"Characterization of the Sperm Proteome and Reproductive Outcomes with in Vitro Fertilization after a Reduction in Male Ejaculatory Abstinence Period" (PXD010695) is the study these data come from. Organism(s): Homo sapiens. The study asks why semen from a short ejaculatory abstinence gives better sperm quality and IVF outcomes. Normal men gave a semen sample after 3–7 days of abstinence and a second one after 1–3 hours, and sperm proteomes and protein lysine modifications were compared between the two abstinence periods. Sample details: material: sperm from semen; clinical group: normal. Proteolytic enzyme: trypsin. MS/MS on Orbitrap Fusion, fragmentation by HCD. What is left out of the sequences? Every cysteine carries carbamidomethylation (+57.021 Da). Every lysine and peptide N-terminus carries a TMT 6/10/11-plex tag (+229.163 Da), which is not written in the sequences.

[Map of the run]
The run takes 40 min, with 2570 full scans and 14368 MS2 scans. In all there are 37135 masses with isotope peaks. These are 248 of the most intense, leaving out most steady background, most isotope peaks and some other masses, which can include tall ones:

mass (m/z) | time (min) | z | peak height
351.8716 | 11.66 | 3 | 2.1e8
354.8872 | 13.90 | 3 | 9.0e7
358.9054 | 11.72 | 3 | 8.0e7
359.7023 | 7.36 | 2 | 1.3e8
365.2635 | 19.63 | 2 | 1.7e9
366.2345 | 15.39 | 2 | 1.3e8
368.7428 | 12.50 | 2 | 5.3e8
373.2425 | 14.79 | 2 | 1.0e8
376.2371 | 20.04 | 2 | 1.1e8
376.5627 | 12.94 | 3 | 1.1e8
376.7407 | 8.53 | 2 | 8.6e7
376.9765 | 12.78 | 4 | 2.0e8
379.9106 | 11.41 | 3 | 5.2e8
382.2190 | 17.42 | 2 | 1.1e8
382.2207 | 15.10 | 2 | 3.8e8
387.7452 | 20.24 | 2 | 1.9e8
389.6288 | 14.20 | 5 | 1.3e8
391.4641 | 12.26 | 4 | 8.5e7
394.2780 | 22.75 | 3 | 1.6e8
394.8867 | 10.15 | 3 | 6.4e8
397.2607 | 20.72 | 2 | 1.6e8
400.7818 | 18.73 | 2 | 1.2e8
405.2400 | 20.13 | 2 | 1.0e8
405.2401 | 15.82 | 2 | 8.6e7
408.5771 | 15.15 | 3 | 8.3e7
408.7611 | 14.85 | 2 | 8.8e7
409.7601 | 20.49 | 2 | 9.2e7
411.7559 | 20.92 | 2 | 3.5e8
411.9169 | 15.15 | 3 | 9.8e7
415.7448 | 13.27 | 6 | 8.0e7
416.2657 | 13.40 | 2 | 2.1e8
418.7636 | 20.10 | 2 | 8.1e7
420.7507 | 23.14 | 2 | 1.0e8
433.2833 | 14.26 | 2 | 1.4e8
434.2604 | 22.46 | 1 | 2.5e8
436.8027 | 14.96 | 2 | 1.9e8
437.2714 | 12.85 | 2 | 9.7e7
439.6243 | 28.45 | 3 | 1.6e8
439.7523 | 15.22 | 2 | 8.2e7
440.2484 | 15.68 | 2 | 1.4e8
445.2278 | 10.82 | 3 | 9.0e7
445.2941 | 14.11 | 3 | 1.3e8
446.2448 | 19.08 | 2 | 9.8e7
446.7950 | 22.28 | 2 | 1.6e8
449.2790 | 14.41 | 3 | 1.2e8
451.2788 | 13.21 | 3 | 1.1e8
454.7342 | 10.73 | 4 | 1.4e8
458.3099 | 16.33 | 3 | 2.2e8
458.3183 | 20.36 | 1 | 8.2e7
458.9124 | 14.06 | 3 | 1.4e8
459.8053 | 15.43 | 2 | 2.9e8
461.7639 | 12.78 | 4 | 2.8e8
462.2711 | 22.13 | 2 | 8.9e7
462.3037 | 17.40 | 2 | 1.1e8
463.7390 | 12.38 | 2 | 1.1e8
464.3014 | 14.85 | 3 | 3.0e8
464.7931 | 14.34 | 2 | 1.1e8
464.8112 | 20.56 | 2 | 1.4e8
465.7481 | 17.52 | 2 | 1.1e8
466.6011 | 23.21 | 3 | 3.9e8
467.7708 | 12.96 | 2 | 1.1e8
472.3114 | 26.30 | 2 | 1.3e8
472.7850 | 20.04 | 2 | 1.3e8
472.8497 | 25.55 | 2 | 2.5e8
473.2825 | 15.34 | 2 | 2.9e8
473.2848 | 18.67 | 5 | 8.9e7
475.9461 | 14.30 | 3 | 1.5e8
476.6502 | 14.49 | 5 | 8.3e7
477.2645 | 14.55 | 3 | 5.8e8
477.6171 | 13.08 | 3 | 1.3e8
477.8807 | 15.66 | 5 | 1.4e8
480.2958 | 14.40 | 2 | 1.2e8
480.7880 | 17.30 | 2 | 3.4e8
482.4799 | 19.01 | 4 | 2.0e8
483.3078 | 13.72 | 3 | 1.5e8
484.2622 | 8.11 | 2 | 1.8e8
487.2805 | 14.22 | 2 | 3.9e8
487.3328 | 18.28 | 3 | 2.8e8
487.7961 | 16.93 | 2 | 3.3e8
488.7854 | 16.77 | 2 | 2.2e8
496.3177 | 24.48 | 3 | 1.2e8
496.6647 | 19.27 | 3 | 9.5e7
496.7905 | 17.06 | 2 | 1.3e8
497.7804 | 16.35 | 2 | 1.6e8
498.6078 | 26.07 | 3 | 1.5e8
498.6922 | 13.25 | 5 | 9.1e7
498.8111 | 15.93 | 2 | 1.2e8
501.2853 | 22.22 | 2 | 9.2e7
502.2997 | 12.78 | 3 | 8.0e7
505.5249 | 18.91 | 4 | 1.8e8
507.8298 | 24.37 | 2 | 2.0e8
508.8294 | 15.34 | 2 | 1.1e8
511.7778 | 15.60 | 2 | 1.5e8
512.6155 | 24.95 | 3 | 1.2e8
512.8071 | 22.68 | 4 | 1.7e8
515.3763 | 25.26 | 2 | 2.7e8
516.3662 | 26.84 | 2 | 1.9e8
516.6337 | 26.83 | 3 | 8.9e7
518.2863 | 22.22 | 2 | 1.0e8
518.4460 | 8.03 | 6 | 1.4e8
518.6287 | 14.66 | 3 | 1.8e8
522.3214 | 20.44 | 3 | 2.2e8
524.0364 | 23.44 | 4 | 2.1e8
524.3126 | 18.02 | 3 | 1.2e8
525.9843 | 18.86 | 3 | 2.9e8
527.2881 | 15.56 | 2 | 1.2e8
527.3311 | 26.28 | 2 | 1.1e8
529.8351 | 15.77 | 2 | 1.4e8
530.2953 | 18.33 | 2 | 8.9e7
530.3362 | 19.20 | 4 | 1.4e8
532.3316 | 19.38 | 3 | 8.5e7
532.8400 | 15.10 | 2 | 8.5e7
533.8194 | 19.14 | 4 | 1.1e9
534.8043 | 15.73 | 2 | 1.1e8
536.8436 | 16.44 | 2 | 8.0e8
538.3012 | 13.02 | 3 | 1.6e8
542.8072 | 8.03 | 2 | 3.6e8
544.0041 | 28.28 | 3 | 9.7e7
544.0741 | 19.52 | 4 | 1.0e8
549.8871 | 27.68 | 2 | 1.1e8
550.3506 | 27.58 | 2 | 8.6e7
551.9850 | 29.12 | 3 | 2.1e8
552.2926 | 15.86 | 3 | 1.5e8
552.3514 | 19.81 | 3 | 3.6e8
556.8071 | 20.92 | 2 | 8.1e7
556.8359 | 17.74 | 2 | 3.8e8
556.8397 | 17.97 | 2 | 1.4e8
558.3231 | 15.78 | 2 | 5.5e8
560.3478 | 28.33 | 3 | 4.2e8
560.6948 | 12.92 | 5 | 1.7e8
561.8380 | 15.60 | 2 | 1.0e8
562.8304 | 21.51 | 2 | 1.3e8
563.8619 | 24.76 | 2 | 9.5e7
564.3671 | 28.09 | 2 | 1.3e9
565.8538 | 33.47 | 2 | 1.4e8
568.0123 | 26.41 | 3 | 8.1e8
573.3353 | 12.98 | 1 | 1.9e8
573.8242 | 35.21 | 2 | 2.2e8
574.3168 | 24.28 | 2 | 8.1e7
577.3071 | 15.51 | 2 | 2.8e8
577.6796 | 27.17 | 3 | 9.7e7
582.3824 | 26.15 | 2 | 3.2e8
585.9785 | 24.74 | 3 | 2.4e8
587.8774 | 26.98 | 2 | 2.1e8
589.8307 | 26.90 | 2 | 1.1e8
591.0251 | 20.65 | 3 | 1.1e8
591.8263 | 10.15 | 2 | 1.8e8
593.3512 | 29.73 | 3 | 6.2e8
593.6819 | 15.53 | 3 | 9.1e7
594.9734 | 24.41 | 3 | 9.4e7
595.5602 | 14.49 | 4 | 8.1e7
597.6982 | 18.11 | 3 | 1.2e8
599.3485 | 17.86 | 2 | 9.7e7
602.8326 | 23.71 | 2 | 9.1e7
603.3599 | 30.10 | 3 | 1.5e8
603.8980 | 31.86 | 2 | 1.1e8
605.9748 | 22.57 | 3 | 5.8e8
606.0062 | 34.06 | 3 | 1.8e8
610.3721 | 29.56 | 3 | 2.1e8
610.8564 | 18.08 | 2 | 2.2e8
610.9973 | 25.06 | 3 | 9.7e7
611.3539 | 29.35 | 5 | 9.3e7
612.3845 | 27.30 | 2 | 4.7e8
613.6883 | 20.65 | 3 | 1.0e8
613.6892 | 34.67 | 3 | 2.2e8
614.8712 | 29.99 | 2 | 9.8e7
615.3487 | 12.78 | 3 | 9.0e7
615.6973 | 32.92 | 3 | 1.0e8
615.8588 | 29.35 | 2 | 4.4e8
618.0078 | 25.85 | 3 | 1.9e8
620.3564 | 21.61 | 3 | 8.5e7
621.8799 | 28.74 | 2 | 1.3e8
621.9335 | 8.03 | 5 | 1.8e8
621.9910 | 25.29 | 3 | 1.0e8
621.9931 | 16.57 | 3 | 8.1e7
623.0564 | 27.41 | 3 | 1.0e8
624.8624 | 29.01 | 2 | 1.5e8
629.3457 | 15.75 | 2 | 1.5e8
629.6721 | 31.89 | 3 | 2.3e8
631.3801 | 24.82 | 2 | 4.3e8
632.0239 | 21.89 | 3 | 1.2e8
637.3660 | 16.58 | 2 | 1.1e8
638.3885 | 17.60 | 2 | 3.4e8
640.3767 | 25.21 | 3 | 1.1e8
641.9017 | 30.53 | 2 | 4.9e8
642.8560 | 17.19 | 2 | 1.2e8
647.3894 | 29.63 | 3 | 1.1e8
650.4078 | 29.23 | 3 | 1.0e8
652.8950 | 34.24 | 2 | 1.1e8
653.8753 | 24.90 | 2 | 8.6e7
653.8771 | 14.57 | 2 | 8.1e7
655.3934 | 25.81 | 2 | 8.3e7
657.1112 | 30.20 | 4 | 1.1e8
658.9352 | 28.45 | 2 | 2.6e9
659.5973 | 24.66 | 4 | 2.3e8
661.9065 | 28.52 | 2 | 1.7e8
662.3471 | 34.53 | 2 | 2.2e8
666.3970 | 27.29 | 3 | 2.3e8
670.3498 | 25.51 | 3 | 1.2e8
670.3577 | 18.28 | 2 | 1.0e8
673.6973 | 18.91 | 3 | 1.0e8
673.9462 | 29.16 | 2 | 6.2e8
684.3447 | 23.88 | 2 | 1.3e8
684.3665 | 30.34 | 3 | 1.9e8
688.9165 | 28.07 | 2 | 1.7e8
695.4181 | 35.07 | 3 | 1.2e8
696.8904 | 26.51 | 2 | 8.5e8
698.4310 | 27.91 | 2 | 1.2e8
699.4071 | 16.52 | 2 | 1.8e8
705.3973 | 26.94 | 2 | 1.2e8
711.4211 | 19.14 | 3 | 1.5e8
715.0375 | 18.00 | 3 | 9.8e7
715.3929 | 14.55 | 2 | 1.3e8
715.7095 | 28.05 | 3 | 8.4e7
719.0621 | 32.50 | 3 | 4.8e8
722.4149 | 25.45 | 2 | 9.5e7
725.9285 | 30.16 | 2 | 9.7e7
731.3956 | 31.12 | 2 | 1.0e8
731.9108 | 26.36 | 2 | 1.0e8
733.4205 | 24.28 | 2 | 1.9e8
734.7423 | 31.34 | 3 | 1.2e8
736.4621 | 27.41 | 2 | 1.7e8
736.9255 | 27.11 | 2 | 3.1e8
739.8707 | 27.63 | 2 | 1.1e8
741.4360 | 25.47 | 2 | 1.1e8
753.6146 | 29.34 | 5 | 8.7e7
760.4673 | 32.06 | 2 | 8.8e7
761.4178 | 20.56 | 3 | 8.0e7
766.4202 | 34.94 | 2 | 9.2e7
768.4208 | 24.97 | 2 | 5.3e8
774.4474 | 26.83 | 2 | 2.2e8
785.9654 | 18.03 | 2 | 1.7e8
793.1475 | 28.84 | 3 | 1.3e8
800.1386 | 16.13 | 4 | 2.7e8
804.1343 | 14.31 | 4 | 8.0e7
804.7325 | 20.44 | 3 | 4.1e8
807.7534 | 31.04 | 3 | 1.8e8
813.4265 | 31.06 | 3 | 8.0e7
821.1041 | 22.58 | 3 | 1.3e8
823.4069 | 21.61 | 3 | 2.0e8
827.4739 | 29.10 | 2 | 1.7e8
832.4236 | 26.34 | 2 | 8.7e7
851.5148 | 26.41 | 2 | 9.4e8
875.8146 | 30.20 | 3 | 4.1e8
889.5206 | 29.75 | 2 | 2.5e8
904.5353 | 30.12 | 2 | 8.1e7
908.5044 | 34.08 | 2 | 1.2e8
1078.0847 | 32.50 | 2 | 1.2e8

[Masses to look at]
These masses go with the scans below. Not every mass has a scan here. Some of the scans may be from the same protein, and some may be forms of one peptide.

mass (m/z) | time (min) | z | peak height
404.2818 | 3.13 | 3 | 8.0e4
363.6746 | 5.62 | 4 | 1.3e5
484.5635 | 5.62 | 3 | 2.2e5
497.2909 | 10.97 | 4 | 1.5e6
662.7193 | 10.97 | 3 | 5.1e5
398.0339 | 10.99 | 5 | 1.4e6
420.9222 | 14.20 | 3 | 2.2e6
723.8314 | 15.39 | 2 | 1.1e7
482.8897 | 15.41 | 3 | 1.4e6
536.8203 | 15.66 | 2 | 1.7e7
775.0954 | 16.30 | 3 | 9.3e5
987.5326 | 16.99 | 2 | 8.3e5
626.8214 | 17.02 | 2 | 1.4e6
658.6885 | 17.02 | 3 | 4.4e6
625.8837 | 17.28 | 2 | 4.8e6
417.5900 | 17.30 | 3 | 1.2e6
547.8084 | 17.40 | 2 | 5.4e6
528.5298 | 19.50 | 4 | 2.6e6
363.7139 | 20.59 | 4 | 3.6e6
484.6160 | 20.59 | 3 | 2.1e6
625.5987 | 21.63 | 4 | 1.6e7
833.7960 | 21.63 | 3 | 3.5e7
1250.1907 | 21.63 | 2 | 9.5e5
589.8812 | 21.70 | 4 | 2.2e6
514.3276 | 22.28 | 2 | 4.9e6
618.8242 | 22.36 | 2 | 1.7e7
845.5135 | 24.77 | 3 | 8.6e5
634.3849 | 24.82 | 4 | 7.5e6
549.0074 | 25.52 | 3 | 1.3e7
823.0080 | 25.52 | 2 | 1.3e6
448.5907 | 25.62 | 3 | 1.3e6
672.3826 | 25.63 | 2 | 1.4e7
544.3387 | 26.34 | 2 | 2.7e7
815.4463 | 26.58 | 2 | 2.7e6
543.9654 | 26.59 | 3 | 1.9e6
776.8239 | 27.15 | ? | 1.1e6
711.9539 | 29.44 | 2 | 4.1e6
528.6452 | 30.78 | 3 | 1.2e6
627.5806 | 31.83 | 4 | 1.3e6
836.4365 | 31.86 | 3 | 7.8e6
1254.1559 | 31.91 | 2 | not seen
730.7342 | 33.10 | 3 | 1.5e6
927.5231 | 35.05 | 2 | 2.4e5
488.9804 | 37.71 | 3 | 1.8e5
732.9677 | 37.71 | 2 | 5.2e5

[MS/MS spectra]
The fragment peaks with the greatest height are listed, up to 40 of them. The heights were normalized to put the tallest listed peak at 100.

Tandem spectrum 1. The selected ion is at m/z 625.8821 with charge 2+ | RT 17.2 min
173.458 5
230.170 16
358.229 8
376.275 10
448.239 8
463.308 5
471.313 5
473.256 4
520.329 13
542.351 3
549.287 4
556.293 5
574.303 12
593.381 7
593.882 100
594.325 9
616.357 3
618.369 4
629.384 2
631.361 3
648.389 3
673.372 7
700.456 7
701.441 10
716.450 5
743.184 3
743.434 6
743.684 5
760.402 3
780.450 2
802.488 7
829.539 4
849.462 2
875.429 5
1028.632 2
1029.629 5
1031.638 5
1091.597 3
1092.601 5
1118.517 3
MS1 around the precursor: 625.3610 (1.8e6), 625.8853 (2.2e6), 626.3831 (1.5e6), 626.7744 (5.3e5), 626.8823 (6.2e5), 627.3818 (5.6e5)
Candidate peptides:
#1 QIASVM(ox)K | very likely
Fragment matches: {"230.170": "cleaved tag", "358.229": "b1", "376.275": "y1", "471.313": "b2", "542.351": "b3", "593.882": "precursor-CH4SO^2+", "629.384": "b4", "716.450": "y5-CH4SO", "780.450": "y5", "829.539": "y6-CH4SO"}

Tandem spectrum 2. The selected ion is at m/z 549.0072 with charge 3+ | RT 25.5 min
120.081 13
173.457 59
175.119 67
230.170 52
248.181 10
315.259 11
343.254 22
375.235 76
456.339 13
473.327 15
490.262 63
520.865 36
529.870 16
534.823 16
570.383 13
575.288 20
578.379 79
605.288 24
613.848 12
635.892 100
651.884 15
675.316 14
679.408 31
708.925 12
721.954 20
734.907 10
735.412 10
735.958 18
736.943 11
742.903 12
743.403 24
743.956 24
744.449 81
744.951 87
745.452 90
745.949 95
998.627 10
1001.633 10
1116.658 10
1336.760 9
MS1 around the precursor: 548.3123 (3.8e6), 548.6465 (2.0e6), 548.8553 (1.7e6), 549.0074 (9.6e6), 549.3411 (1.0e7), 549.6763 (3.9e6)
Candidate peptides:
#1 LLNLKN(deam)DSLR | near certain
Fragment matches: {"175.119": "y1", "230.170": "cleaved tag", "315.259": "a1", "343.254": "b1", "375.235": "y3", "456.339": "b2", "490.262": "y4", "520.865": "b5^2+", "570.383": "b3", "578.379": "b6^2+", "605.288": "y5", "635.892": "b7^2+", "651.884": "y9^2+", "679.408": "b8^2+"}

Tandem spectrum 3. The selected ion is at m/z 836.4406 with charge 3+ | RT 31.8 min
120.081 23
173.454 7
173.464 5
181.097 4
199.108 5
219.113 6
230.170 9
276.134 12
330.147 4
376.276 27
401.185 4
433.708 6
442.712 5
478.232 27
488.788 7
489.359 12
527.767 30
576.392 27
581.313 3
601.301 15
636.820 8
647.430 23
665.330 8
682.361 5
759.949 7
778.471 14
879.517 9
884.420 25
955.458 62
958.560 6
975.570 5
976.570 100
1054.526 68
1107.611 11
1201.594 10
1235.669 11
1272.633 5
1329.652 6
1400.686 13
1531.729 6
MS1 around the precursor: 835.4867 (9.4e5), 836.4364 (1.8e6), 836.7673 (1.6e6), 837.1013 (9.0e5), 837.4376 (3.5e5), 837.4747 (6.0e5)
Candidate peptides:
#1 YSTTSDAVFAGAMPTMASIK | near certain
Fragment matches: {"120.081": "imm(F)", "181.097": "int(PT-H2O)", "199.108": "int(PT)", "219.113": "int(FA)", "230.170": "cleaved tag", "276.134": "int(FAG)", "330.147": "int(MPT)", "376.276": "y1", "401.185": "int(AMPT)", "488.788": "y7^2+", "489.359": "y2", "576.392": "y3", "581.313": "b3", "601.301": "int(PTMASI)", "647.430": "y4", "682.361": "b4", "778.471": "y5", "879.517": "y6", "884.420": "b6", "955.458": "b7", "958.560": "y7-H2O", "976.570": "y7", "1054.526": "b8", "1107.611": "y8", "1201.594": "b9", "1235.669": "y10", "1272.633": "b10", "1329.652": "b11", "1400.686": "b12", "1531.729": "b13"}

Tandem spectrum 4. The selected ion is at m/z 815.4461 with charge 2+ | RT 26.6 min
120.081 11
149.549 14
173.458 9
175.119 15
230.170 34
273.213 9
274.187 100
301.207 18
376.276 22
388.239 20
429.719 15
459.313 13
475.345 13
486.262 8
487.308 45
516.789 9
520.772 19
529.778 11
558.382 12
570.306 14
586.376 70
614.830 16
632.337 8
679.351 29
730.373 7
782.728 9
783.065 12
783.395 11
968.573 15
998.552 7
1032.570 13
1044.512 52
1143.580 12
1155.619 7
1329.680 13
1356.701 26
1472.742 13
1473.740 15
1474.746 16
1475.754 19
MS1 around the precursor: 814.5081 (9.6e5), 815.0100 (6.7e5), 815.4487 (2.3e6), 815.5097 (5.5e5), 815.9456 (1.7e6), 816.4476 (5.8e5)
Candidate peptides:
#1 ASVVPWETAADVR | near certain
Fragment matches: {"175.119": "y1", "230.170": "cleaved tag", "273.213": "a1", "274.187": "y2", "301.207": "b1", "388.239": "b2", "459.313": "a3", "487.308": "b3", "558.382": "a4", "586.376": "b4", "632.337": "y6", "998.552": "b7", "1044.512": "y9", "1143.580": "y10", "1329.680": "y12", "1356.701": "b11"}

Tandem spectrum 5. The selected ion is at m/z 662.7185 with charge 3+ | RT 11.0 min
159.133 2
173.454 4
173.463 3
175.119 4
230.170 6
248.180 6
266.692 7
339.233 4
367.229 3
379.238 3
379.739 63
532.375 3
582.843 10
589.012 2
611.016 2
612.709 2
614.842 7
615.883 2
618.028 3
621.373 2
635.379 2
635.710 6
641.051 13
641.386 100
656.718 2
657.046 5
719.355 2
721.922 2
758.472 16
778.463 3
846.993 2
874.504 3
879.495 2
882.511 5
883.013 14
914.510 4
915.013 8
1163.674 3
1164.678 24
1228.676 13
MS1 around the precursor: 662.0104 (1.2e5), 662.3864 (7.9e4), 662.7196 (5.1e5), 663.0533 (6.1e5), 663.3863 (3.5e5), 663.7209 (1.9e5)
Candidate peptides:
#1 HLM(ox)EKDPEKR | near certain
Fragment matches: {"175.119": "y1", "230.170": "cleaved tag", "266.692": "y2^2+", "339.233": "a1", "367.229": "b1", "379.739": "y4^2+", "532.375": "y2", "614.842": "b6^2+", "615.883": "y6^2+", "641.386": "precursor-CH4SO^3+", "656.718": "precursor-H2O^3+", "657.046": "precursor-NH3^3+", "758.472": "y4", "1164.678": "b6-CH4SO", "1228.676": "b6"}

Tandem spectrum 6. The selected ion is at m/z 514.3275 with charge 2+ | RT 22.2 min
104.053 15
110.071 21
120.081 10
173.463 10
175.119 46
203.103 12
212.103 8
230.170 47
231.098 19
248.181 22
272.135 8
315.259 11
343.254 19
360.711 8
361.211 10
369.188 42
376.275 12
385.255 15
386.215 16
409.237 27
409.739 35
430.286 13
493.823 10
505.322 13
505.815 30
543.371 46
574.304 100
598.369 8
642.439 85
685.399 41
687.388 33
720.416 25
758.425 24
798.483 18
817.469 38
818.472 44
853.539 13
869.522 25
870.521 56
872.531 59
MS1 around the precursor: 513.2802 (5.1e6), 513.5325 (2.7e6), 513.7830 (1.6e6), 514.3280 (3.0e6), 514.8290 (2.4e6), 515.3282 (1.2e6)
Candidate peptides:
#1 LSLVPNR | very likely
Fragment matches: {"175.119": "y1", "230.170": "cleaved tag", "272.135": "y2-NH3", "315.259": "a1", "343.254": "b1", "369.188": "y3-NH3", "386.215": "y3", "430.286": "b2", "505.322": "precursor-H2O^2+", "505.815": "precursor-NH3^2+", "543.371": "b3", "598.369": "y5", "642.439": "b4", "685.399": "y6", "853.539": "b6"}
Probably co-isolated: AASDIAMTELPPTHPIR, 4+, precursor 513.03. Ions: y3 385.255, b4 574.304, b5 687.388, y6 720.416, b6 758.425, y7 817.469

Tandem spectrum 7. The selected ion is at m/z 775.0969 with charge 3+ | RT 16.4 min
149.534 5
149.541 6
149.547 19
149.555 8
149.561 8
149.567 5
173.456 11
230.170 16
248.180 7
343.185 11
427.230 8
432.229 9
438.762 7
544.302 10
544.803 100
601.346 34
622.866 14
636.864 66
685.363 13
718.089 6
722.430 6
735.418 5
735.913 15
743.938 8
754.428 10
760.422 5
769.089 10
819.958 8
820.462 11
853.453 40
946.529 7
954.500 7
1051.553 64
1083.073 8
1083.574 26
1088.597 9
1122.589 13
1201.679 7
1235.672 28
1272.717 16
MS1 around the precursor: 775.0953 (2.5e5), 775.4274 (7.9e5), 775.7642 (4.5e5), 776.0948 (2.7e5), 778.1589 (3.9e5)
Candidate peptides:
#1 SDKSPDLAPTPAPQSTPR | very likely
Fragment matches: {"230.170": "cleaved tag", "343.185": "y6^2+", "427.230": "y8^2+", "432.229": "b2", "438.762": "b4^2+", "544.803": "b6^2+", "601.346": "b7^2+", "636.864": "b8^2+", "685.363": "y6", "735.913": "b10^2+", "769.089": "precursor-H2O^3+", "819.958": "b12^2+", "820.462": "b12^2+ 13C", "853.453": "y8", "946.529": "y16^2+", "954.500": "y9", "1051.553": "y10", "1088.597": "b6", "1122.589": "y11", "1201.679": "b7", "1235.672": "y12", "1272.717": "b8"}

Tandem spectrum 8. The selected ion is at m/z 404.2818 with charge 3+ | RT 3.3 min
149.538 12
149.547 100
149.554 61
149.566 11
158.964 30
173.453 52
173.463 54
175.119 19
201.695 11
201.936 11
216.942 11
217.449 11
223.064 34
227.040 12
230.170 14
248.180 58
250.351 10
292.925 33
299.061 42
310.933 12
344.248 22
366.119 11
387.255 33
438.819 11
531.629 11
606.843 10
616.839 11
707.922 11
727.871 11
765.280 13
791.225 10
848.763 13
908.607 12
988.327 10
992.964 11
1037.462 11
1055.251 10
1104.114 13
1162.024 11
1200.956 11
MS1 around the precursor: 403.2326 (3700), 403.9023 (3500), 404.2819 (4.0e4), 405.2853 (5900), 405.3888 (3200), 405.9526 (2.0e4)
Candidate peptides: unassigned

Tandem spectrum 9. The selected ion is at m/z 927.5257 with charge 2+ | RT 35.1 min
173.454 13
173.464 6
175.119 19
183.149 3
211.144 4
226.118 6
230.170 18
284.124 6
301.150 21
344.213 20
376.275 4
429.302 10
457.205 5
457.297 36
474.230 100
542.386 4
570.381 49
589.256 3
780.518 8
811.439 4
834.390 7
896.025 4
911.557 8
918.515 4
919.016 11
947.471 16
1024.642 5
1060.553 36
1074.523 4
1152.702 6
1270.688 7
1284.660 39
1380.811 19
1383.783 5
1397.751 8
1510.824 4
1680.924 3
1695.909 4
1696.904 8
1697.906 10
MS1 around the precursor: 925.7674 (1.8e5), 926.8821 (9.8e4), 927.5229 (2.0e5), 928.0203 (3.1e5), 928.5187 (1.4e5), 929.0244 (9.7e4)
Candidate peptides:
#1 NLLPLMLQIDPSDR | near certain
Fragment matches: {"175.119": "y1", "183.149": "int(LP-CO)", "211.144": "int(LP)", "230.170": "cleaved tag", "344.213": "b1", "429.302": "a2", "457.205": "y4-NH3", "457.297": "b2", "474.230": "y4", "542.386": "a3", "570.381": "b3", "589.256": "y5", "780.518": "b5", "911.557": "b6", "918.515": "precursor-H2O^2+", "1024.642": "b7", "1074.523": "y9", "1152.702": "b8", "1284.660": "y11", "1380.811": "b10", "1397.751": "y12", "1510.824": "y13"}

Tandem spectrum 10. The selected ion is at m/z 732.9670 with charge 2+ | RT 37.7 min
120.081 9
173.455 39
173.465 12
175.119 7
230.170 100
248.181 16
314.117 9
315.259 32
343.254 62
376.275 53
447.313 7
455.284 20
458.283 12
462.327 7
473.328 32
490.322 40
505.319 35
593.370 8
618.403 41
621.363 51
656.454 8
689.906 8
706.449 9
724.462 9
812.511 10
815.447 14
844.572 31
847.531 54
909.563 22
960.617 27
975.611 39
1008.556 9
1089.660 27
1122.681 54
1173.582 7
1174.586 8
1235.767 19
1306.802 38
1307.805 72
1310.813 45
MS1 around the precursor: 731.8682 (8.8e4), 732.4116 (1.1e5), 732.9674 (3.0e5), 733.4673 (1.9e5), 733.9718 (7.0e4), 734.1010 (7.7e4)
Candidate peptides:
#1 LFMLLLEK | near certain
Fragment matches: {"120.081": "imm(F)", "230.170": "cleaved tag", "315.259": "a1", "343.254": "b1", "376.275": "y1", "462.327": "a2", "490.322": "b2", "505.319": "y2", "593.370": "a3", "618.403": "y3", "621.363": "b3", "844.572": "y5", "847.531": "b5", "960.617": "b6", "975.611": "y6", "1089.660": "b7", "1122.681": "y7"}

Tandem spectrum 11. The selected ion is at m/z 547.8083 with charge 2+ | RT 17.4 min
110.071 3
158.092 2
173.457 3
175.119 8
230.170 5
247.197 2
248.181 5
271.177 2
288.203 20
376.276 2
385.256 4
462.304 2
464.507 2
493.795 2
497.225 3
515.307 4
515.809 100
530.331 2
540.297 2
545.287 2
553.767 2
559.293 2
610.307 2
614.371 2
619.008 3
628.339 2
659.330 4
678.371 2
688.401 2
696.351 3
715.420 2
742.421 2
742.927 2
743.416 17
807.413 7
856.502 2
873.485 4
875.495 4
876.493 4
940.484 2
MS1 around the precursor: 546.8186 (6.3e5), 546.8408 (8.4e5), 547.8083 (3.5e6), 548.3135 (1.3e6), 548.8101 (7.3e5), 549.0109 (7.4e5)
Candidate peptides:
#1 SM(ox)TLEIR | near certain
Fragment matches: {"158.092": "y1-NH3", "175.119": "y1", "230.170": "cleaved tag", "271.177": "y2-NH3", "288.203": "y2", "515.809": "precursor-CH4SO^2+", "530.331": "y4", "614.371": "b4-CH4SO", "678.371": "b4", "743.416": "b5-CH4SO", "807.413": "b5", "856.502": "b6-CH4SO"}

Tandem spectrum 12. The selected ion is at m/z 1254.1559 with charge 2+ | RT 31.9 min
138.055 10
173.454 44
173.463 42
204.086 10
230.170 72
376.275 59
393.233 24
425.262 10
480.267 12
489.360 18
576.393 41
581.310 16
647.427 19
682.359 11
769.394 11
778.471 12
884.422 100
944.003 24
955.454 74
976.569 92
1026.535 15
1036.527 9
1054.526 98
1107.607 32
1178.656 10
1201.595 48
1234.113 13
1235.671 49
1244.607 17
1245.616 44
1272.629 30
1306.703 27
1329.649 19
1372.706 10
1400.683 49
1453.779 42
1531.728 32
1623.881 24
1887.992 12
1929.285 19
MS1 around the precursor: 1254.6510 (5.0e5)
Same neutral mass as scan 3, in a different charge state and at about the same time. The peaks in common include that scan's y1, y2, y3, y4, y5, y7, y8 and y10.
Candidate peptides:
#1 YSTTSDAVFAGAMPTMASIK | near certain
Fragment matches: {"230.170": "cleaved tag", "376.275": "y1", "393.233": "b1", "480.267": "b2", "489.360": "y2", "576.393": "y3", "581.310": "b3", "647.427": "y4", "682.359": "b4", "769.394": "b5", "778.471": "y5", "884.422": "b6", "955.454": "b7", "976.569": "y7", "1026.535": "a8", "1036.527": "b8-H2O", "1054.526": "b8", "1107.607": "y8", "1178.656": "y9", "1201.595": "b9", "1235.671": "y10", "1272.629": "b10", "1306.703": "y11", "1329.649": "b11", "1400.683": "b12", "1453.779": "y12", "1531.728": "b13", "1623.881": "y14"}

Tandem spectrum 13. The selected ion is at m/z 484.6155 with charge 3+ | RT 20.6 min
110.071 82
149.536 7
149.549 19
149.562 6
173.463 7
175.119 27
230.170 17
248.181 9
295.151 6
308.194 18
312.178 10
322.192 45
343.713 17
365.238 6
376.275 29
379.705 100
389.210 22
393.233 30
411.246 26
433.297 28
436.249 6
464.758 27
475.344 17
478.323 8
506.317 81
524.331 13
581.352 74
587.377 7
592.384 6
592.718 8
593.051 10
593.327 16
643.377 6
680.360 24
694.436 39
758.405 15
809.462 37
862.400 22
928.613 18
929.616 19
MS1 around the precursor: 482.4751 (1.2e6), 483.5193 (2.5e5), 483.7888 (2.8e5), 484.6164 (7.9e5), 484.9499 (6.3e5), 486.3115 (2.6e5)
Candidate peptides:
#1 YLHDLGIVHR | near certain
Fragment matches: {"110.071": "imm(H)", "175.119": "y1", "230.170": "cleaved tag", "295.151": "y2-NH3", "312.178": "y2", "322.192": "b3^2+", "365.238": "a1", "379.705": "b4^2+", "393.233": "b1", "411.246": "y3", "436.249": "b5^2+", "464.758": "b6^2+", "478.323": "a2", "506.317": "b2", "524.331": "y4", "581.352": "y5", "643.377": "b3", "694.436": "y6", "758.405": "b4", "809.462": "y7"}

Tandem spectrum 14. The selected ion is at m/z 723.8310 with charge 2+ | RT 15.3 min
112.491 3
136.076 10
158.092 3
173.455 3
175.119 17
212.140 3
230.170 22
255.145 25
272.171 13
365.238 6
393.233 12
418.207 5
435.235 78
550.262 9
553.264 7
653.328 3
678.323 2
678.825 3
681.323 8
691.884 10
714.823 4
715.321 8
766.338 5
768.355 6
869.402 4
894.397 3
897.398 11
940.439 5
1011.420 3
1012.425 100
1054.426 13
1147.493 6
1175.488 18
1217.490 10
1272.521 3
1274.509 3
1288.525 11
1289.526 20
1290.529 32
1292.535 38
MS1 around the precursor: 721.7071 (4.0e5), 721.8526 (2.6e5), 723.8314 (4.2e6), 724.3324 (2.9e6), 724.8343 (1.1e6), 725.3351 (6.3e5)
Candidate peptides:
#1 YCQSEDYPR | near certain
Fragment matches: {"136.076": "imm(Y)", "158.092": "y1-NH3", "175.119": "y1", "230.170": "cleaved tag", "255.145": "y2-NH3", "272.171": "y2", "365.238": "a1", "393.233": "b1", "418.207": "y3-NH3", "435.235": "y3", "550.262": "y4", "553.264": "b2", "653.328": "a3", "681.323": "b3", "714.823": "precursor-H2O^2+", "715.321": "precursor-NH3^2+", "766.338": "y6", "768.355": "b4", "869.402": "a5", "894.397": "y7", "897.398": "b5", "1012.425": "b6", "1054.426": "y8", "1147.493": "a7", "1175.488": "b7"}

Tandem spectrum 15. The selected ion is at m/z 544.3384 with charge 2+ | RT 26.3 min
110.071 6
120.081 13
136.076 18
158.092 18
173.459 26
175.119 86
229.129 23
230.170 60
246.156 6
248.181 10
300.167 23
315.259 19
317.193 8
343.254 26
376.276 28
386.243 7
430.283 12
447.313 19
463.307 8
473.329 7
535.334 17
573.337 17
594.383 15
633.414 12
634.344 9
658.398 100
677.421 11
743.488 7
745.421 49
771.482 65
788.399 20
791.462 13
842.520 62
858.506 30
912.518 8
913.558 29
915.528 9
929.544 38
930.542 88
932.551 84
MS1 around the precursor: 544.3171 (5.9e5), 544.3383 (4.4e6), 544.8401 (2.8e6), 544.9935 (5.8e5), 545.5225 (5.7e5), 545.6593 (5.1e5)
Candidate peptides:
#1 LSDLIAAR | near certain
Fragment matches: {"158.092": "y1-NH3", "175.119": "y1", "229.129": "y2-NH3", "230.170": "cleaved tag", "246.156": "y2", "300.167": "y3-NH3", "315.259": "a1", "317.193": "y3", "343.254": "b1", "430.283": "b2", "535.334": "precursor-H2O^2+", "658.398": "b4", "743.488": "a5", "745.421": "y7", "771.482": "b5", "842.520": "b6", "913.558": "b7"}

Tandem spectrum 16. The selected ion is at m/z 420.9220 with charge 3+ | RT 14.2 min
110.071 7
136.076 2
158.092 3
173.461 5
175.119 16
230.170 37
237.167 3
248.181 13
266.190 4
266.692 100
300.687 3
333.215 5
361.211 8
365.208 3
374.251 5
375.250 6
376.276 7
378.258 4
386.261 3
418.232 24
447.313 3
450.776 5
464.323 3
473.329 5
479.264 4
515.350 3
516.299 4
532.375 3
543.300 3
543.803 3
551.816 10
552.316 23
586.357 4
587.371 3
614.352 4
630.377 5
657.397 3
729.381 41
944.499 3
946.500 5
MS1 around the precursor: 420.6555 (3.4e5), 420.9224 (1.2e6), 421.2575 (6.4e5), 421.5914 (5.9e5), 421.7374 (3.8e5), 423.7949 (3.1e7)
Candidate peptides:
#1 MGPVDKR | near certain
Fragment matches: {"158.092": "y1-NH3", "175.119": "y1", "230.170": "cleaved tag", "266.692": "y2^2+", "333.215": "a1", "361.211": "b1", "418.232": "b2", "450.776": "y6^2+", "515.350": "y2-NH3", "532.375": "y2", "586.357": "a4", "614.352": "b4", "630.377": "y3-NH3", "729.381": "b5"}

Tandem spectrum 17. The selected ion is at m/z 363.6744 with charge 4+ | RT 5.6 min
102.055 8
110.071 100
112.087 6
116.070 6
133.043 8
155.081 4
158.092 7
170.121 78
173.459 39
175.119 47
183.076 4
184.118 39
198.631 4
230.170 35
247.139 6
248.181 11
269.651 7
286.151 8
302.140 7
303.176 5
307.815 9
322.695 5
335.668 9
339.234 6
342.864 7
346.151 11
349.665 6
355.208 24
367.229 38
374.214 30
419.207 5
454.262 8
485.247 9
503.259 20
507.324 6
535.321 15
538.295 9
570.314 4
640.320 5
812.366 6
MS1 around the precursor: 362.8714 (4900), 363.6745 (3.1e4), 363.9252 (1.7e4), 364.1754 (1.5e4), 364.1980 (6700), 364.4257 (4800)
Candidate peptides:
#1 HGNCNHEAQR | near certain
Fragment matches: {"102.055": "imm(E)", "110.071": "imm(H)", "112.087": "imm(R-NH3)", "133.043": "imm(C(cam))", "158.092": "y1-NH3", "175.119": "y1", "184.118": "b1^2+", "230.170": "cleaved tag", "269.651": "b3^2+", "286.151": "y2-NH3", "303.176": "y2", "339.234": "a1", "349.665": "b4^2+", "367.229": "b1", "374.214": "y3", "485.247": "y4-H2O", "503.259": "y4", "538.295": "b3", "640.320": "y5", "812.366": "b5"}

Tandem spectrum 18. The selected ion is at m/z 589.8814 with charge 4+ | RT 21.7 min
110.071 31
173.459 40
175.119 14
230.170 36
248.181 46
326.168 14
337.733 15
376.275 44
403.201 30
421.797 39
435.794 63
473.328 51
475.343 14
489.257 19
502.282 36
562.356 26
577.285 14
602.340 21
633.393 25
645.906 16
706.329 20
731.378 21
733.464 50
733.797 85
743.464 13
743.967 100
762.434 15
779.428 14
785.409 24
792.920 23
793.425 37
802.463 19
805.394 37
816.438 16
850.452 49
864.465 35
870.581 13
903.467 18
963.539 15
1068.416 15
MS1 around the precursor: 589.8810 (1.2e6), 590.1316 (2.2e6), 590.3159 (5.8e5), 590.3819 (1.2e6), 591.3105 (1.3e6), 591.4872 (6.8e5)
Candidate peptides:
#1 KSPVPVETLKDVK | very likely
Fragment matches: {"230.170": "cleaved tag", "326.168": "int(PVE)", "337.733": "b2^2+", "376.275": "y1", "435.794": "b4^2+", "475.343": "y2", "645.906": "y7^2+", "743.967": "y9^2+", "870.581": "b4"}

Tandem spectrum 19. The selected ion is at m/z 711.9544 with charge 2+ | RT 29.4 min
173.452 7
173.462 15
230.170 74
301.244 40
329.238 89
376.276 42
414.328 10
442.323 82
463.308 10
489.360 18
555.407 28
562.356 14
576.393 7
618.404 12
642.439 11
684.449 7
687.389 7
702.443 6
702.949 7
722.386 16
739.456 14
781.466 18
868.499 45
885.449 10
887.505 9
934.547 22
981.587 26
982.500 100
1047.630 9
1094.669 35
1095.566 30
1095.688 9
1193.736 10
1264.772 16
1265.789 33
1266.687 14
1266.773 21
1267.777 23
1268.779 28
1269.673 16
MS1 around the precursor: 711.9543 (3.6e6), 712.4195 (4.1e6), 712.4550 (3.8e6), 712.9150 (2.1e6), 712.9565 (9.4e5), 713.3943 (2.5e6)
Candidate peptides:
#1 VLISYELK | near certain
Fragment matches: {"230.170": "cleaved tag", "301.244": "a1", "329.238": "b1", "376.276": "y1", "414.328": "a2", "442.323": "b2", "489.360": "y2", "555.407": "b3", "618.404": "y3", "642.439": "b4", "702.949": "precursor-H2O^2+", "781.466": "y4", "868.499": "y5", "934.547": "b6", "981.587": "y6", "1047.630": "b7", "1094.669": "y7"}
Probably co-isolated: VLPYCWK, 2+, precursor 712.41. Ions: y2 562.356, b4 702.443, y3 722.386, y4 885.449, y5 982.500

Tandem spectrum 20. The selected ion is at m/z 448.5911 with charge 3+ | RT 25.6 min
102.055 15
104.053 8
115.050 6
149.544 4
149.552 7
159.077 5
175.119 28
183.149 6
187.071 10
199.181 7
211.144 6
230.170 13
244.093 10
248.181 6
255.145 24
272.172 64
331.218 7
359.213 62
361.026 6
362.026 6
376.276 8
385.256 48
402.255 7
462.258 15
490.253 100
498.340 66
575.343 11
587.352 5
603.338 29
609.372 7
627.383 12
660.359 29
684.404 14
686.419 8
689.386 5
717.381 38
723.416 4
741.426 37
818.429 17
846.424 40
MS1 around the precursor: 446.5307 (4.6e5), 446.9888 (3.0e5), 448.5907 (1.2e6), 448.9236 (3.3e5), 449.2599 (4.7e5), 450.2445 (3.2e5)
Candidate peptides:
#1 EMLGGEIIPR | near certain
Fragment matches: {"102.055": "imm(E)", "104.053": "imm(M)", "115.050": "int(GG)", "159.077": "int(GE-CO)", "175.119": "y1", "183.149": "int(IP-CO)", "187.071": "int(GE)", "211.144": "int(IP)", "230.170": "cleaved tag", "244.093": "int(GGE)", "255.145": "y2-NH3", "272.172": "y2", "331.218": "a1", "359.213": "b1", "385.256": "y3", "462.258": "a2", "490.253": "b2", "498.340": "y4", "575.343": "a3", "603.338": "b3", "609.372": "y5-H2O", "627.383": "y5", "660.359": "b4", "684.404": "y6", "689.386": "a5", "717.381": "b5", "723.416": "y7-H2O", "741.426": "y7", "818.429": "a6", "846.424": "b6"}

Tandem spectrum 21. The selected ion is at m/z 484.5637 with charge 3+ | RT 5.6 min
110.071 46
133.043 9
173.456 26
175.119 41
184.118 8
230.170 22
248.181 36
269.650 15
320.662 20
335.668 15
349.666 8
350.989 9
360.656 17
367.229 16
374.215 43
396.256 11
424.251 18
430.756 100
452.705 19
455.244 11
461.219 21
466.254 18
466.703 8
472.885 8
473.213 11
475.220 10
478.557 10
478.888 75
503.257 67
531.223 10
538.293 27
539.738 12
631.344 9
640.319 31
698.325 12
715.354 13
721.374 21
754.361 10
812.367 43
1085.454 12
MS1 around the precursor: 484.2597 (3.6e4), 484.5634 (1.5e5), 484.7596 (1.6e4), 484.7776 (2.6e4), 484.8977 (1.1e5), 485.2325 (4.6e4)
Same neutral mass as scan 17, at another charge and at about the same time. Shared peaks include that scan's b3, b3^2+, b4^2+, b5, y1, y3, y4 and y5.
Candidate peptides:
#1 HGNCNHEAQR | near certain
Fragment matches: {"110.071": "imm(H)", "133.043": "imm(C(cam))", "175.119": "y1", "184.118": "b1^2+", "230.170": "cleaved tag", "269.650": "b3^2+", "320.662": "y5^2+", "349.666": "b4^2+", "367.229": "b1", "374.215": "y3", "396.256": "a2", "424.251": "b2", "466.703": "b6-NH3^2+", "475.220": "b6^2+", "478.557": "precursor-H2O^3+", "478.888": "precursor-NH3^3+", "503.257": "y4", "531.223": "b7-NH3^2+", "538.293": "b3", "539.738": "b7^2+", "640.319": "y5", "698.325": "b4", "754.361": "y6", "812.367": "b5", "1085.454": "y9"}

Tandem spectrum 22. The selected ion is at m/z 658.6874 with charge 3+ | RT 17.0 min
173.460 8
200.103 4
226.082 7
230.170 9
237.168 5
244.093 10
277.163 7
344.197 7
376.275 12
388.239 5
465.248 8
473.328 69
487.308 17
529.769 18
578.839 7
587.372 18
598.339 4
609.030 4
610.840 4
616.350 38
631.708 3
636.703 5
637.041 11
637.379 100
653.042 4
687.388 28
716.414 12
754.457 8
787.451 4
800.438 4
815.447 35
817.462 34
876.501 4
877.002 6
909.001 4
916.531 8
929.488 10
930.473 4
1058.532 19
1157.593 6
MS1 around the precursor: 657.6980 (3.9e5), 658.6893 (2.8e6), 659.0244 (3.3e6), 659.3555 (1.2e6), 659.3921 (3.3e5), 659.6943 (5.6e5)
Candidate peptides:
#1 SAVEAQNEVTENPK | very likely
Fragment matches: {"200.103": "int(AQ)", "226.082": "int(NE-H2O)", "230.170": "cleaved tag", "237.168": "y2^2+", "244.093": "int(NE)", "376.275": "y1", "388.239": "b2", "473.328": "y2", "487.308": "b3", "587.372": "y3", "598.339": "b4-H2O", "616.350": "b4", "687.388": "b5", "716.414": "y4", "787.451": "a6", "800.438": "y5-NH3", "815.447": "b6", "817.462": "y5", "916.531": "y6", "929.488": "b7", "1058.532": "b8", "1157.593": "b9"}

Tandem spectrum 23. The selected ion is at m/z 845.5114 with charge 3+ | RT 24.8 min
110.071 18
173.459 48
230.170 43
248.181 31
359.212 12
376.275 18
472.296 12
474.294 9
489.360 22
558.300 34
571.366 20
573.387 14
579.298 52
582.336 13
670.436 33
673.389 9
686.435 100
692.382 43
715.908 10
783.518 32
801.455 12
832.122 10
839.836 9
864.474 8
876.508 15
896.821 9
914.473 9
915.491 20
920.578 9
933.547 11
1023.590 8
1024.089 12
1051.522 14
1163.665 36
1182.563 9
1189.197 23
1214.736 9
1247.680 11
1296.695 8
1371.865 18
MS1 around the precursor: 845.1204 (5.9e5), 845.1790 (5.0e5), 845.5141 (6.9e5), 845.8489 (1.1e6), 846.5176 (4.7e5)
Candidate peptides:
#1 EIVVIHQDPEALKDIK | near certain
Fragment matches: {"110.071": "imm(H)", "230.170": "cleaved tag", "359.212": "b1", "376.275": "y1", "472.296": "b2", "489.360": "y2", "571.366": "b3", "573.387": "y6^2+", "582.336": "b8^2+", "670.436": "b4", "686.435": "y8^2+", "783.518": "b5", "839.836": "precursor-NH3^3+", "876.508": "y11^2+", "920.578": "b6", "1023.590": "b14^2+", "1024.089": "b14^2+ 13C", "1163.665": "b8", "1371.865": "y8"}

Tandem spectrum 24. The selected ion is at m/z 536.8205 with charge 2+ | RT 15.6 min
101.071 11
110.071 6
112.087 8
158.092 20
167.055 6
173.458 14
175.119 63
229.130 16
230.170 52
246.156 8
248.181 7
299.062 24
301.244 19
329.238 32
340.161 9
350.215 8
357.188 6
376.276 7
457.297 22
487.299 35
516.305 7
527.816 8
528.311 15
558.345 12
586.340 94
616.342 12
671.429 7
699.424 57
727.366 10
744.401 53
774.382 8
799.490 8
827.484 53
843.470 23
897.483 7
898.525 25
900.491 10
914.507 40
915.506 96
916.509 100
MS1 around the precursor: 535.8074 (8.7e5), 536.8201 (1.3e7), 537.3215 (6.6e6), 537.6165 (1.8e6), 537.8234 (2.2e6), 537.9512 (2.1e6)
Candidate peptides:
#1 VQELQAR | near certain
Fragment matches: {"101.071": "imm(Q)", "112.087": "imm(R-NH3)", "158.092": "y1-NH3", "175.119": "y1", "229.130": "y2-NH3", "230.170": "cleaved tag", "246.156": "y2", "301.244": "a1", "329.238": "b1", "357.188": "y3-NH3", "457.297": "b2", "487.299": "y4", "527.816": "precursor-H2O^2+", "528.311": "precursor-NH3^2+", "558.345": "a3", "586.340": "b3", "616.342": "y5", "671.429": "a4", "699.424": "b4", "744.401": "y6", "799.490": "a5", "827.484": "b5", "898.525": "b6"}

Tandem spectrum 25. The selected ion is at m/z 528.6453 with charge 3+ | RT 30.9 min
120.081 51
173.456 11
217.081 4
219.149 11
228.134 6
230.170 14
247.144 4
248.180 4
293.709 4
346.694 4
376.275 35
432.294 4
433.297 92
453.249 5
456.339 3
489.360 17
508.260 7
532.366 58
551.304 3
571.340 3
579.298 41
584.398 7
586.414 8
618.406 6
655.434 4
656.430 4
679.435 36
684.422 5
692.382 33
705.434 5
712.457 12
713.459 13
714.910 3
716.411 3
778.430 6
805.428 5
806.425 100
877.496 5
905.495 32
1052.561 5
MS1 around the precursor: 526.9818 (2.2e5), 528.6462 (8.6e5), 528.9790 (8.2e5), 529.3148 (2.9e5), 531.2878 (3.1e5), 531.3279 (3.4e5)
Candidate peptides:
#1 DYALNVFVGK | near certain
Fragment matches: {"120.081": "imm(F)", "219.149": "int(VF-CO)", "228.134": "int(LN)", "230.170": "cleaved tag", "247.144": "int(VF)", "376.275": "y1", "433.297": "y2", "508.260": "b2", "532.366": "y3", "551.304": "a3", "579.298": "b3", "679.435": "y4", "692.382": "b4", "778.430": "a5", "806.425": "b5", "877.496": "a6", "905.495": "b6", "1052.561": "b7"}

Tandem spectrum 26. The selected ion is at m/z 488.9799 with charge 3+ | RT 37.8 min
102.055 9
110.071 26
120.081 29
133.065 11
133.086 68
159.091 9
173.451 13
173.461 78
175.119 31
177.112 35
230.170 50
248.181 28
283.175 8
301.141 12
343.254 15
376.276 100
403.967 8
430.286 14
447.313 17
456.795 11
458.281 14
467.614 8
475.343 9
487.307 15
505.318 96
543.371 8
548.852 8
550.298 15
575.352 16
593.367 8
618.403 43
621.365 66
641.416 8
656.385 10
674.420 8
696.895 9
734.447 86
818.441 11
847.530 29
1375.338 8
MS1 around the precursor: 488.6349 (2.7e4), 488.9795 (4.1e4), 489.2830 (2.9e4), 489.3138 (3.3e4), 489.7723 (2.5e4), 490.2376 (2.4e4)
The same neutral mass as scan 10, at another charge and at about the same time. Shared peaks include that scan's b1, b3, b5, y1, y2 and y3.
Candidate peptides:
#1 LFMLLLEK | near certain
Fragment matches: {"102.055": "imm(E)", "120.081": "imm(F)", "230.170": "cleaved tag", "343.254": "b1", "376.276": "y1", "487.307": "y2-H2O", "505.318": "y2", "593.367": "a3", "618.403": "y3", "621.365": "b3", "734.447": "b4", "847.530": "b5"}

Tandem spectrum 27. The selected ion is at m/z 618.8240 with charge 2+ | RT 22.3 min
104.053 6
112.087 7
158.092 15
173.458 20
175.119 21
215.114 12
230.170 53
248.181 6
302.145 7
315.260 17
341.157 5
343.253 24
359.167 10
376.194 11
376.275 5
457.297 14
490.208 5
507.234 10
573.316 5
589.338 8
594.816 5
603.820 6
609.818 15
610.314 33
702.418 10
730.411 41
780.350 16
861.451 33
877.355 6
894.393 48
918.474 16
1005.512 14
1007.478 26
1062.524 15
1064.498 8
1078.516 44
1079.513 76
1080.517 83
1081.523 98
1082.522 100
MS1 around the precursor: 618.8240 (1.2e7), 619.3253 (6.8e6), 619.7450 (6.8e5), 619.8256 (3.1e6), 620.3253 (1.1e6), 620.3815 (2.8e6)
Candidate peptides:
#1 LNCIMGSGR | near certain
Fragment matches: {"104.053": "imm(M)", "112.087": "imm(R-NH3)", "158.092": "y1-NH3", "175.119": "y1", "215.114": "y2-NH3", "230.170": "cleaved tag", "302.145": "y3-NH3", "315.260": "a1", "343.253": "b1", "359.167": "y4-NH3", "376.194": "y4", "457.297": "b2", "490.208": "y5-NH3", "507.234": "y5", "589.338": "a3", "609.818": "precursor-H2O^2+", "610.314": "precursor-NH3^2+", "702.418": "a4", "730.411": "b4", "780.350": "y7", "861.451": "b5", "894.393": "y8", "918.474": "b6", "1005.512": "b7", "1062.524": "b8"}

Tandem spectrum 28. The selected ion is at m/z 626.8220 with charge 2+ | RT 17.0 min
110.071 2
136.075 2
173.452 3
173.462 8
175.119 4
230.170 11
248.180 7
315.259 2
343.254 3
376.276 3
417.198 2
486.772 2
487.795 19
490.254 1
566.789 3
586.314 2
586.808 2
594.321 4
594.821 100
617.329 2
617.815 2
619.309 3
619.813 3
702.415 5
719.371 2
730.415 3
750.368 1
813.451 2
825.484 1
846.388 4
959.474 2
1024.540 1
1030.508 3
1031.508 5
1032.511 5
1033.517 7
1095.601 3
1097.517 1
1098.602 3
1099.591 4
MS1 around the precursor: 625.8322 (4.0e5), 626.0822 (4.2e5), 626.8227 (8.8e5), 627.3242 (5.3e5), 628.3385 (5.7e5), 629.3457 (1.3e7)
Compared with scan 27, this peptide measures about 16.00 Da heavier. Recurring here: scan 27's b1, b4 and y1.
Candidate peptides:
#1 LNCIM(ox)GSGR | very likely
Fragment matches: {"175.119": "y1", "230.170": "cleaved tag", "315.259": "a1", "343.254": "b1", "594.821": "precursor-CH4SO^2+", "617.329": "b3", "617.815": "precursor-H2O^2+", "702.415": "a4", "730.415": "b4", "813.451": "b5-CH4SO", "846.388": "y8-CH4SO"}

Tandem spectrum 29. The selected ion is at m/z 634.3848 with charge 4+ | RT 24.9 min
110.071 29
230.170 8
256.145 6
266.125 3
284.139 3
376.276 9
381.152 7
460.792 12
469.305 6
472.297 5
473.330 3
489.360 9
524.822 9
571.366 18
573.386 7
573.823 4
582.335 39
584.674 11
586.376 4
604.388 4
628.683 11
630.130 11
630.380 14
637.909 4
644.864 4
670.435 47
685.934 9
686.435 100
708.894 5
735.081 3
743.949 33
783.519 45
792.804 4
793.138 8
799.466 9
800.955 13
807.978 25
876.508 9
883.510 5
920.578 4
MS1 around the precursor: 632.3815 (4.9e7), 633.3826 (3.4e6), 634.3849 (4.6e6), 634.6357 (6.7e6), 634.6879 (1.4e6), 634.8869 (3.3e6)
Same neutral mass as scan 23, at another charge and at about the same time. Recurring here: that scan's b5, b6, b8^2+, y1, y2, y6^2+, y8^2+ and y11^2+.
Candidate peptides:
#1 EIVVIHQDPEALKDIK | near certain
Fragment matches: {"110.071": "imm(H)", "230.170": "cleaved tag", "266.125": "int(HQ)", "376.276": "y1", "381.152": "int(HQD)", "460.792": "b6^2+", "472.297": "b2", "489.360": "y2", "524.822": "b7^2+", "571.366": "b3", "573.386": "y6^2+", "573.823": "b8-NH3^2+", "582.335": "b8^2+", "584.674": "y11^3+", "586.376": "y3-H2O", "604.388": "y3", "630.130": "precursor-NH3^4+", "630.380": "precursor-NH3^4+ 13C", "637.909": "y7^2+", "670.435": "b4", "686.435": "y8^2+", "743.949": "y9^2+", "783.519": "b5", "799.466": "y10-NH3^2+", "807.978": "y10^2+", "876.508": "y11^2+", "883.510": "int(PEALKD)", "920.578": "b6"}

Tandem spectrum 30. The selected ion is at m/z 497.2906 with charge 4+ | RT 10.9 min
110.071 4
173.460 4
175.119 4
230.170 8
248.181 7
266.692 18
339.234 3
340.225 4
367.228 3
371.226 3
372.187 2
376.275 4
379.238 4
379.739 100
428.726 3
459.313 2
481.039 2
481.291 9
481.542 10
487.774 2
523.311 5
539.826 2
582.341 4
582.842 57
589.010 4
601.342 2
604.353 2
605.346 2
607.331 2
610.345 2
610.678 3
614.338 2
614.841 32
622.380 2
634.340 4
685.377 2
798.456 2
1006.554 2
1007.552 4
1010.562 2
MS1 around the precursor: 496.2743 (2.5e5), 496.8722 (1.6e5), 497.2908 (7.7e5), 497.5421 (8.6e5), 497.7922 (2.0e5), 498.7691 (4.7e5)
Same neutral mass as scan 5, at another charge and at about the same time. Recurring here: that scan's b1, b6^2+, y1, y2^2+ and y4^2+.
Candidate peptides:
#1 HLM(ox)EKDPEKR | very likely
Fragment matches: {"110.071": "imm(H)", "175.119": "y1", "230.170": "cleaved tag", "266.692": "y2^2+", "339.234": "a1", "367.228": "b1", "371.226": "y4-NH3^2+", "379.739": "y4^2+", "481.291": "precursor-CH4SO^4+", "481.542": "precursor-CH4SO^4+ 13C", "614.841": "b6^2+", "634.340": "int(M(ox)EK)"}

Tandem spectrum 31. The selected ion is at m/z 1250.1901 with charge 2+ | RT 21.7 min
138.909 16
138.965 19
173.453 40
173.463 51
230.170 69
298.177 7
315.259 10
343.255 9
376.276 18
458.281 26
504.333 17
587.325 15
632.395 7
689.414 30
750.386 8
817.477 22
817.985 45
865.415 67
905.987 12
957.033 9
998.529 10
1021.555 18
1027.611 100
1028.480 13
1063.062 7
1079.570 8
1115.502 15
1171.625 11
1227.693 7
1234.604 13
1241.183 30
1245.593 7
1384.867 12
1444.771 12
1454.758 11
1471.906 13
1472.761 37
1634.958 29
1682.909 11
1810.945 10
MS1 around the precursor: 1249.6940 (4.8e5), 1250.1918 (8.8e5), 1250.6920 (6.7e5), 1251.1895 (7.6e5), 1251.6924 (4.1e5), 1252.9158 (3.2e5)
Candidate peptides:
#1 IDEYDYSKPIQGQQK | near certain
Fragment matches: {"230.170": "cleaved tag", "315.259": "a1", "343.255": "b1", "376.276": "y1", "458.281": "b2", "504.333": "y2", "587.325": "b3", "632.395": "y3", "689.414": "y4", "750.386": "b4", "817.477": "y5", "817.985": "y10^2+", "865.415": "b5", "905.987": "b11^2+", "957.033": "y12^2+", "998.529": "b13^2+", "1021.555": "y13^2+", "1027.611": "y7", "1028.480": "b6", "1115.502": "b7", "1241.183": "precursor-H2O^2+", "1384.867": "y8", "1444.771": "a8", "1454.758": "b8-H2O", "1471.906": "y9", "1472.761": "b8", "1634.958": "y10", "1682.909": "b10", "1810.945": "b11"}

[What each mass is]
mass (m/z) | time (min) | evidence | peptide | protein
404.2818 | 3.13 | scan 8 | unassigned | -
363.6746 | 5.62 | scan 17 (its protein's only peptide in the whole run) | HGNCNHEAQR | WFDC8 (rests on one peptide)
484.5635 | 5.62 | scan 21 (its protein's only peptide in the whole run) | HGNCNHEAQR | WFDC8 (rests on one peptide)
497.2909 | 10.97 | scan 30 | HLM(ox)EKDPEKR | CAMK1
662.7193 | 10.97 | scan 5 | HLM(ox)EKDPEKR | CAMK1
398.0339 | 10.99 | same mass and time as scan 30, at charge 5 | HLM(ox)EKDPEKR | CAMK1
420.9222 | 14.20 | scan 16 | MGPVDKR | PDPK1
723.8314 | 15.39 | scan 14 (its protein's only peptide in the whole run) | YCQSEDYPR | ELSPBP1 (rests on one peptide)
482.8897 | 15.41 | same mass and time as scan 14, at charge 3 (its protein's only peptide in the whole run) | YCQSEDYPR | ELSPBP1 (rests on one peptide)
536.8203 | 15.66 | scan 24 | VQELQAR | DPY19L2
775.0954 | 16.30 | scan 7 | SDKSPDLAPTPAPQSTPR | EIF2A
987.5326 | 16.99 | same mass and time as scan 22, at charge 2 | SAVEAQNEVTENPK | LRRFIP1
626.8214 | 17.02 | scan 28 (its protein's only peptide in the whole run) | LNCIM(ox)GSGR | ADAM30 (rests on one peptide)
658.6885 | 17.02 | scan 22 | SAVEAQNEVTENPK | LRRFIP1
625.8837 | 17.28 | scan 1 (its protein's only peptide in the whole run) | QIASVM(ox)K | GOT1 (rests on one peptide)
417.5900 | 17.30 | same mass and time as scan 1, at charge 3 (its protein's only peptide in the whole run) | QIASVM(ox)K | GOT1 (rests on one peptide)
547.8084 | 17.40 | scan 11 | SM(ox)TLEIR | SDHA
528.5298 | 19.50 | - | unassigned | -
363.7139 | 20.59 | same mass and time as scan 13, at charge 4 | YLHDLGIVHR | CAMK1
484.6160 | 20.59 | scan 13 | YLHDLGIVHR | CAMK1
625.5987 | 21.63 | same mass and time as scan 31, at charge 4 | IDEYDYSKPIQGQQK | SDHA
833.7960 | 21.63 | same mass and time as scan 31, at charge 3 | IDEYDYSKPIQGQQK | SDHA
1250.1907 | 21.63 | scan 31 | IDEYDYSKPIQGQQK | SDHA
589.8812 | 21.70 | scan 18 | KSPVPVETLKDVK | LRRFIP1
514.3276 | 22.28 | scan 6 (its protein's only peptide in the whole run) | LSLVPNR | SPATA31F3 (rests on one peptide)
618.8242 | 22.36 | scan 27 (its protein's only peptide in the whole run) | LNCIMGSGR | ADAM30 (rests on one peptide)
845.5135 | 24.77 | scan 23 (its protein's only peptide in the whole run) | EIVVIHQDPEALKDIK | IARS1 (rests on one peptide)
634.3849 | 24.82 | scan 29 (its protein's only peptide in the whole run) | EIVVIHQDPEALKDIK | IARS1 (rests on one peptide)
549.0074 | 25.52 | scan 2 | LLNLKN(deam)DSLR | TSN
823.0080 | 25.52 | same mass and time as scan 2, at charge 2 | LLNLKN(deam)DSLR | TSN
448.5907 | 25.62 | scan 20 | EMLGGEIIPR | DDB1
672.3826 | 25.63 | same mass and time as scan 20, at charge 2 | EMLGGEIIPR | DDB1
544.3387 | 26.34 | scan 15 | LSDLIAAR | DPY19L2
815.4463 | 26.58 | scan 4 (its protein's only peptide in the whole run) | ASVVPWETAADVR | PHOSPHO1 (rests on one peptide)
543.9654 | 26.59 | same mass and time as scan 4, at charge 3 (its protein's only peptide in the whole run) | ASVVPWETAADVR | PHOSPHO1 (rests on one peptide)
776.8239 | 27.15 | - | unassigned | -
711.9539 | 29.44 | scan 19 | VLISYELK | IZUMO2
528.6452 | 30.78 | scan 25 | DYALNVFVGK | IZUMO2
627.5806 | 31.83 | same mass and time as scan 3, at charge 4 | YSTTSDAVFAGAMPTMASIK | DPY19L2
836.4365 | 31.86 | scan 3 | YSTTSDAVFAGAMPTMASIK | DPY19L2
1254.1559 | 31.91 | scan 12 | YSTTSDAVFAGAMPTMASIK | DPY19L2
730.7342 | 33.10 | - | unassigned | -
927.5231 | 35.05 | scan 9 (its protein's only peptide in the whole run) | NLLPLMLQIDPSDR | STKLD1 (rests on one peptide)
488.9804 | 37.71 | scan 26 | LFMLLLEK | DDB1
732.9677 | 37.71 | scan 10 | LFMLLLEK | DDB1

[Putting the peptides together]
- Scans 3, 12, 15 and 24: 3 peptides of Probable C-mannosyltransferase DPY19L2 (DPY19L2, Q6NUT2). These scans cover residues 96-102, 456-463 and 629-648 of its 758 residues.
- Scans 5, 13 and 30: 2 peptides of Calcium/calmodulin-dependent protein kinase type 1 (CAMK1, Q14012). These scans cover residues 131-140 and 255-264 of its 370 residues.
- Scans 10, 20 and 26: 2 peptides of DNA damage-binding protein 1 (DDB1, Q16531). These scans cover residues 280-287 and 580-589 of its 1140 residues.
- Scans 11 and 31: 2 peptides of Succinate dehydrogenase [ubiquinone] flavoprotein subunit, mitochondrial (SDHA, P31040). These scans cover residues 346-352 and 601-615 of its 664 residues.
- Scans 18 and 22: 2 peptides of Leucine-rich repeat flightless-interacting protein 1 (LRRFIP1, Q32MZ4). These scans cover residues 580-592 and 618-631 of its 808 residues.
- Scans 19 and 25: 2 peptides of Izumo sperm-egg fusion protein 2 (IZUMO2, Q6UXV1). These scans cover residues 67-76 and 124-131 of its 221 residues.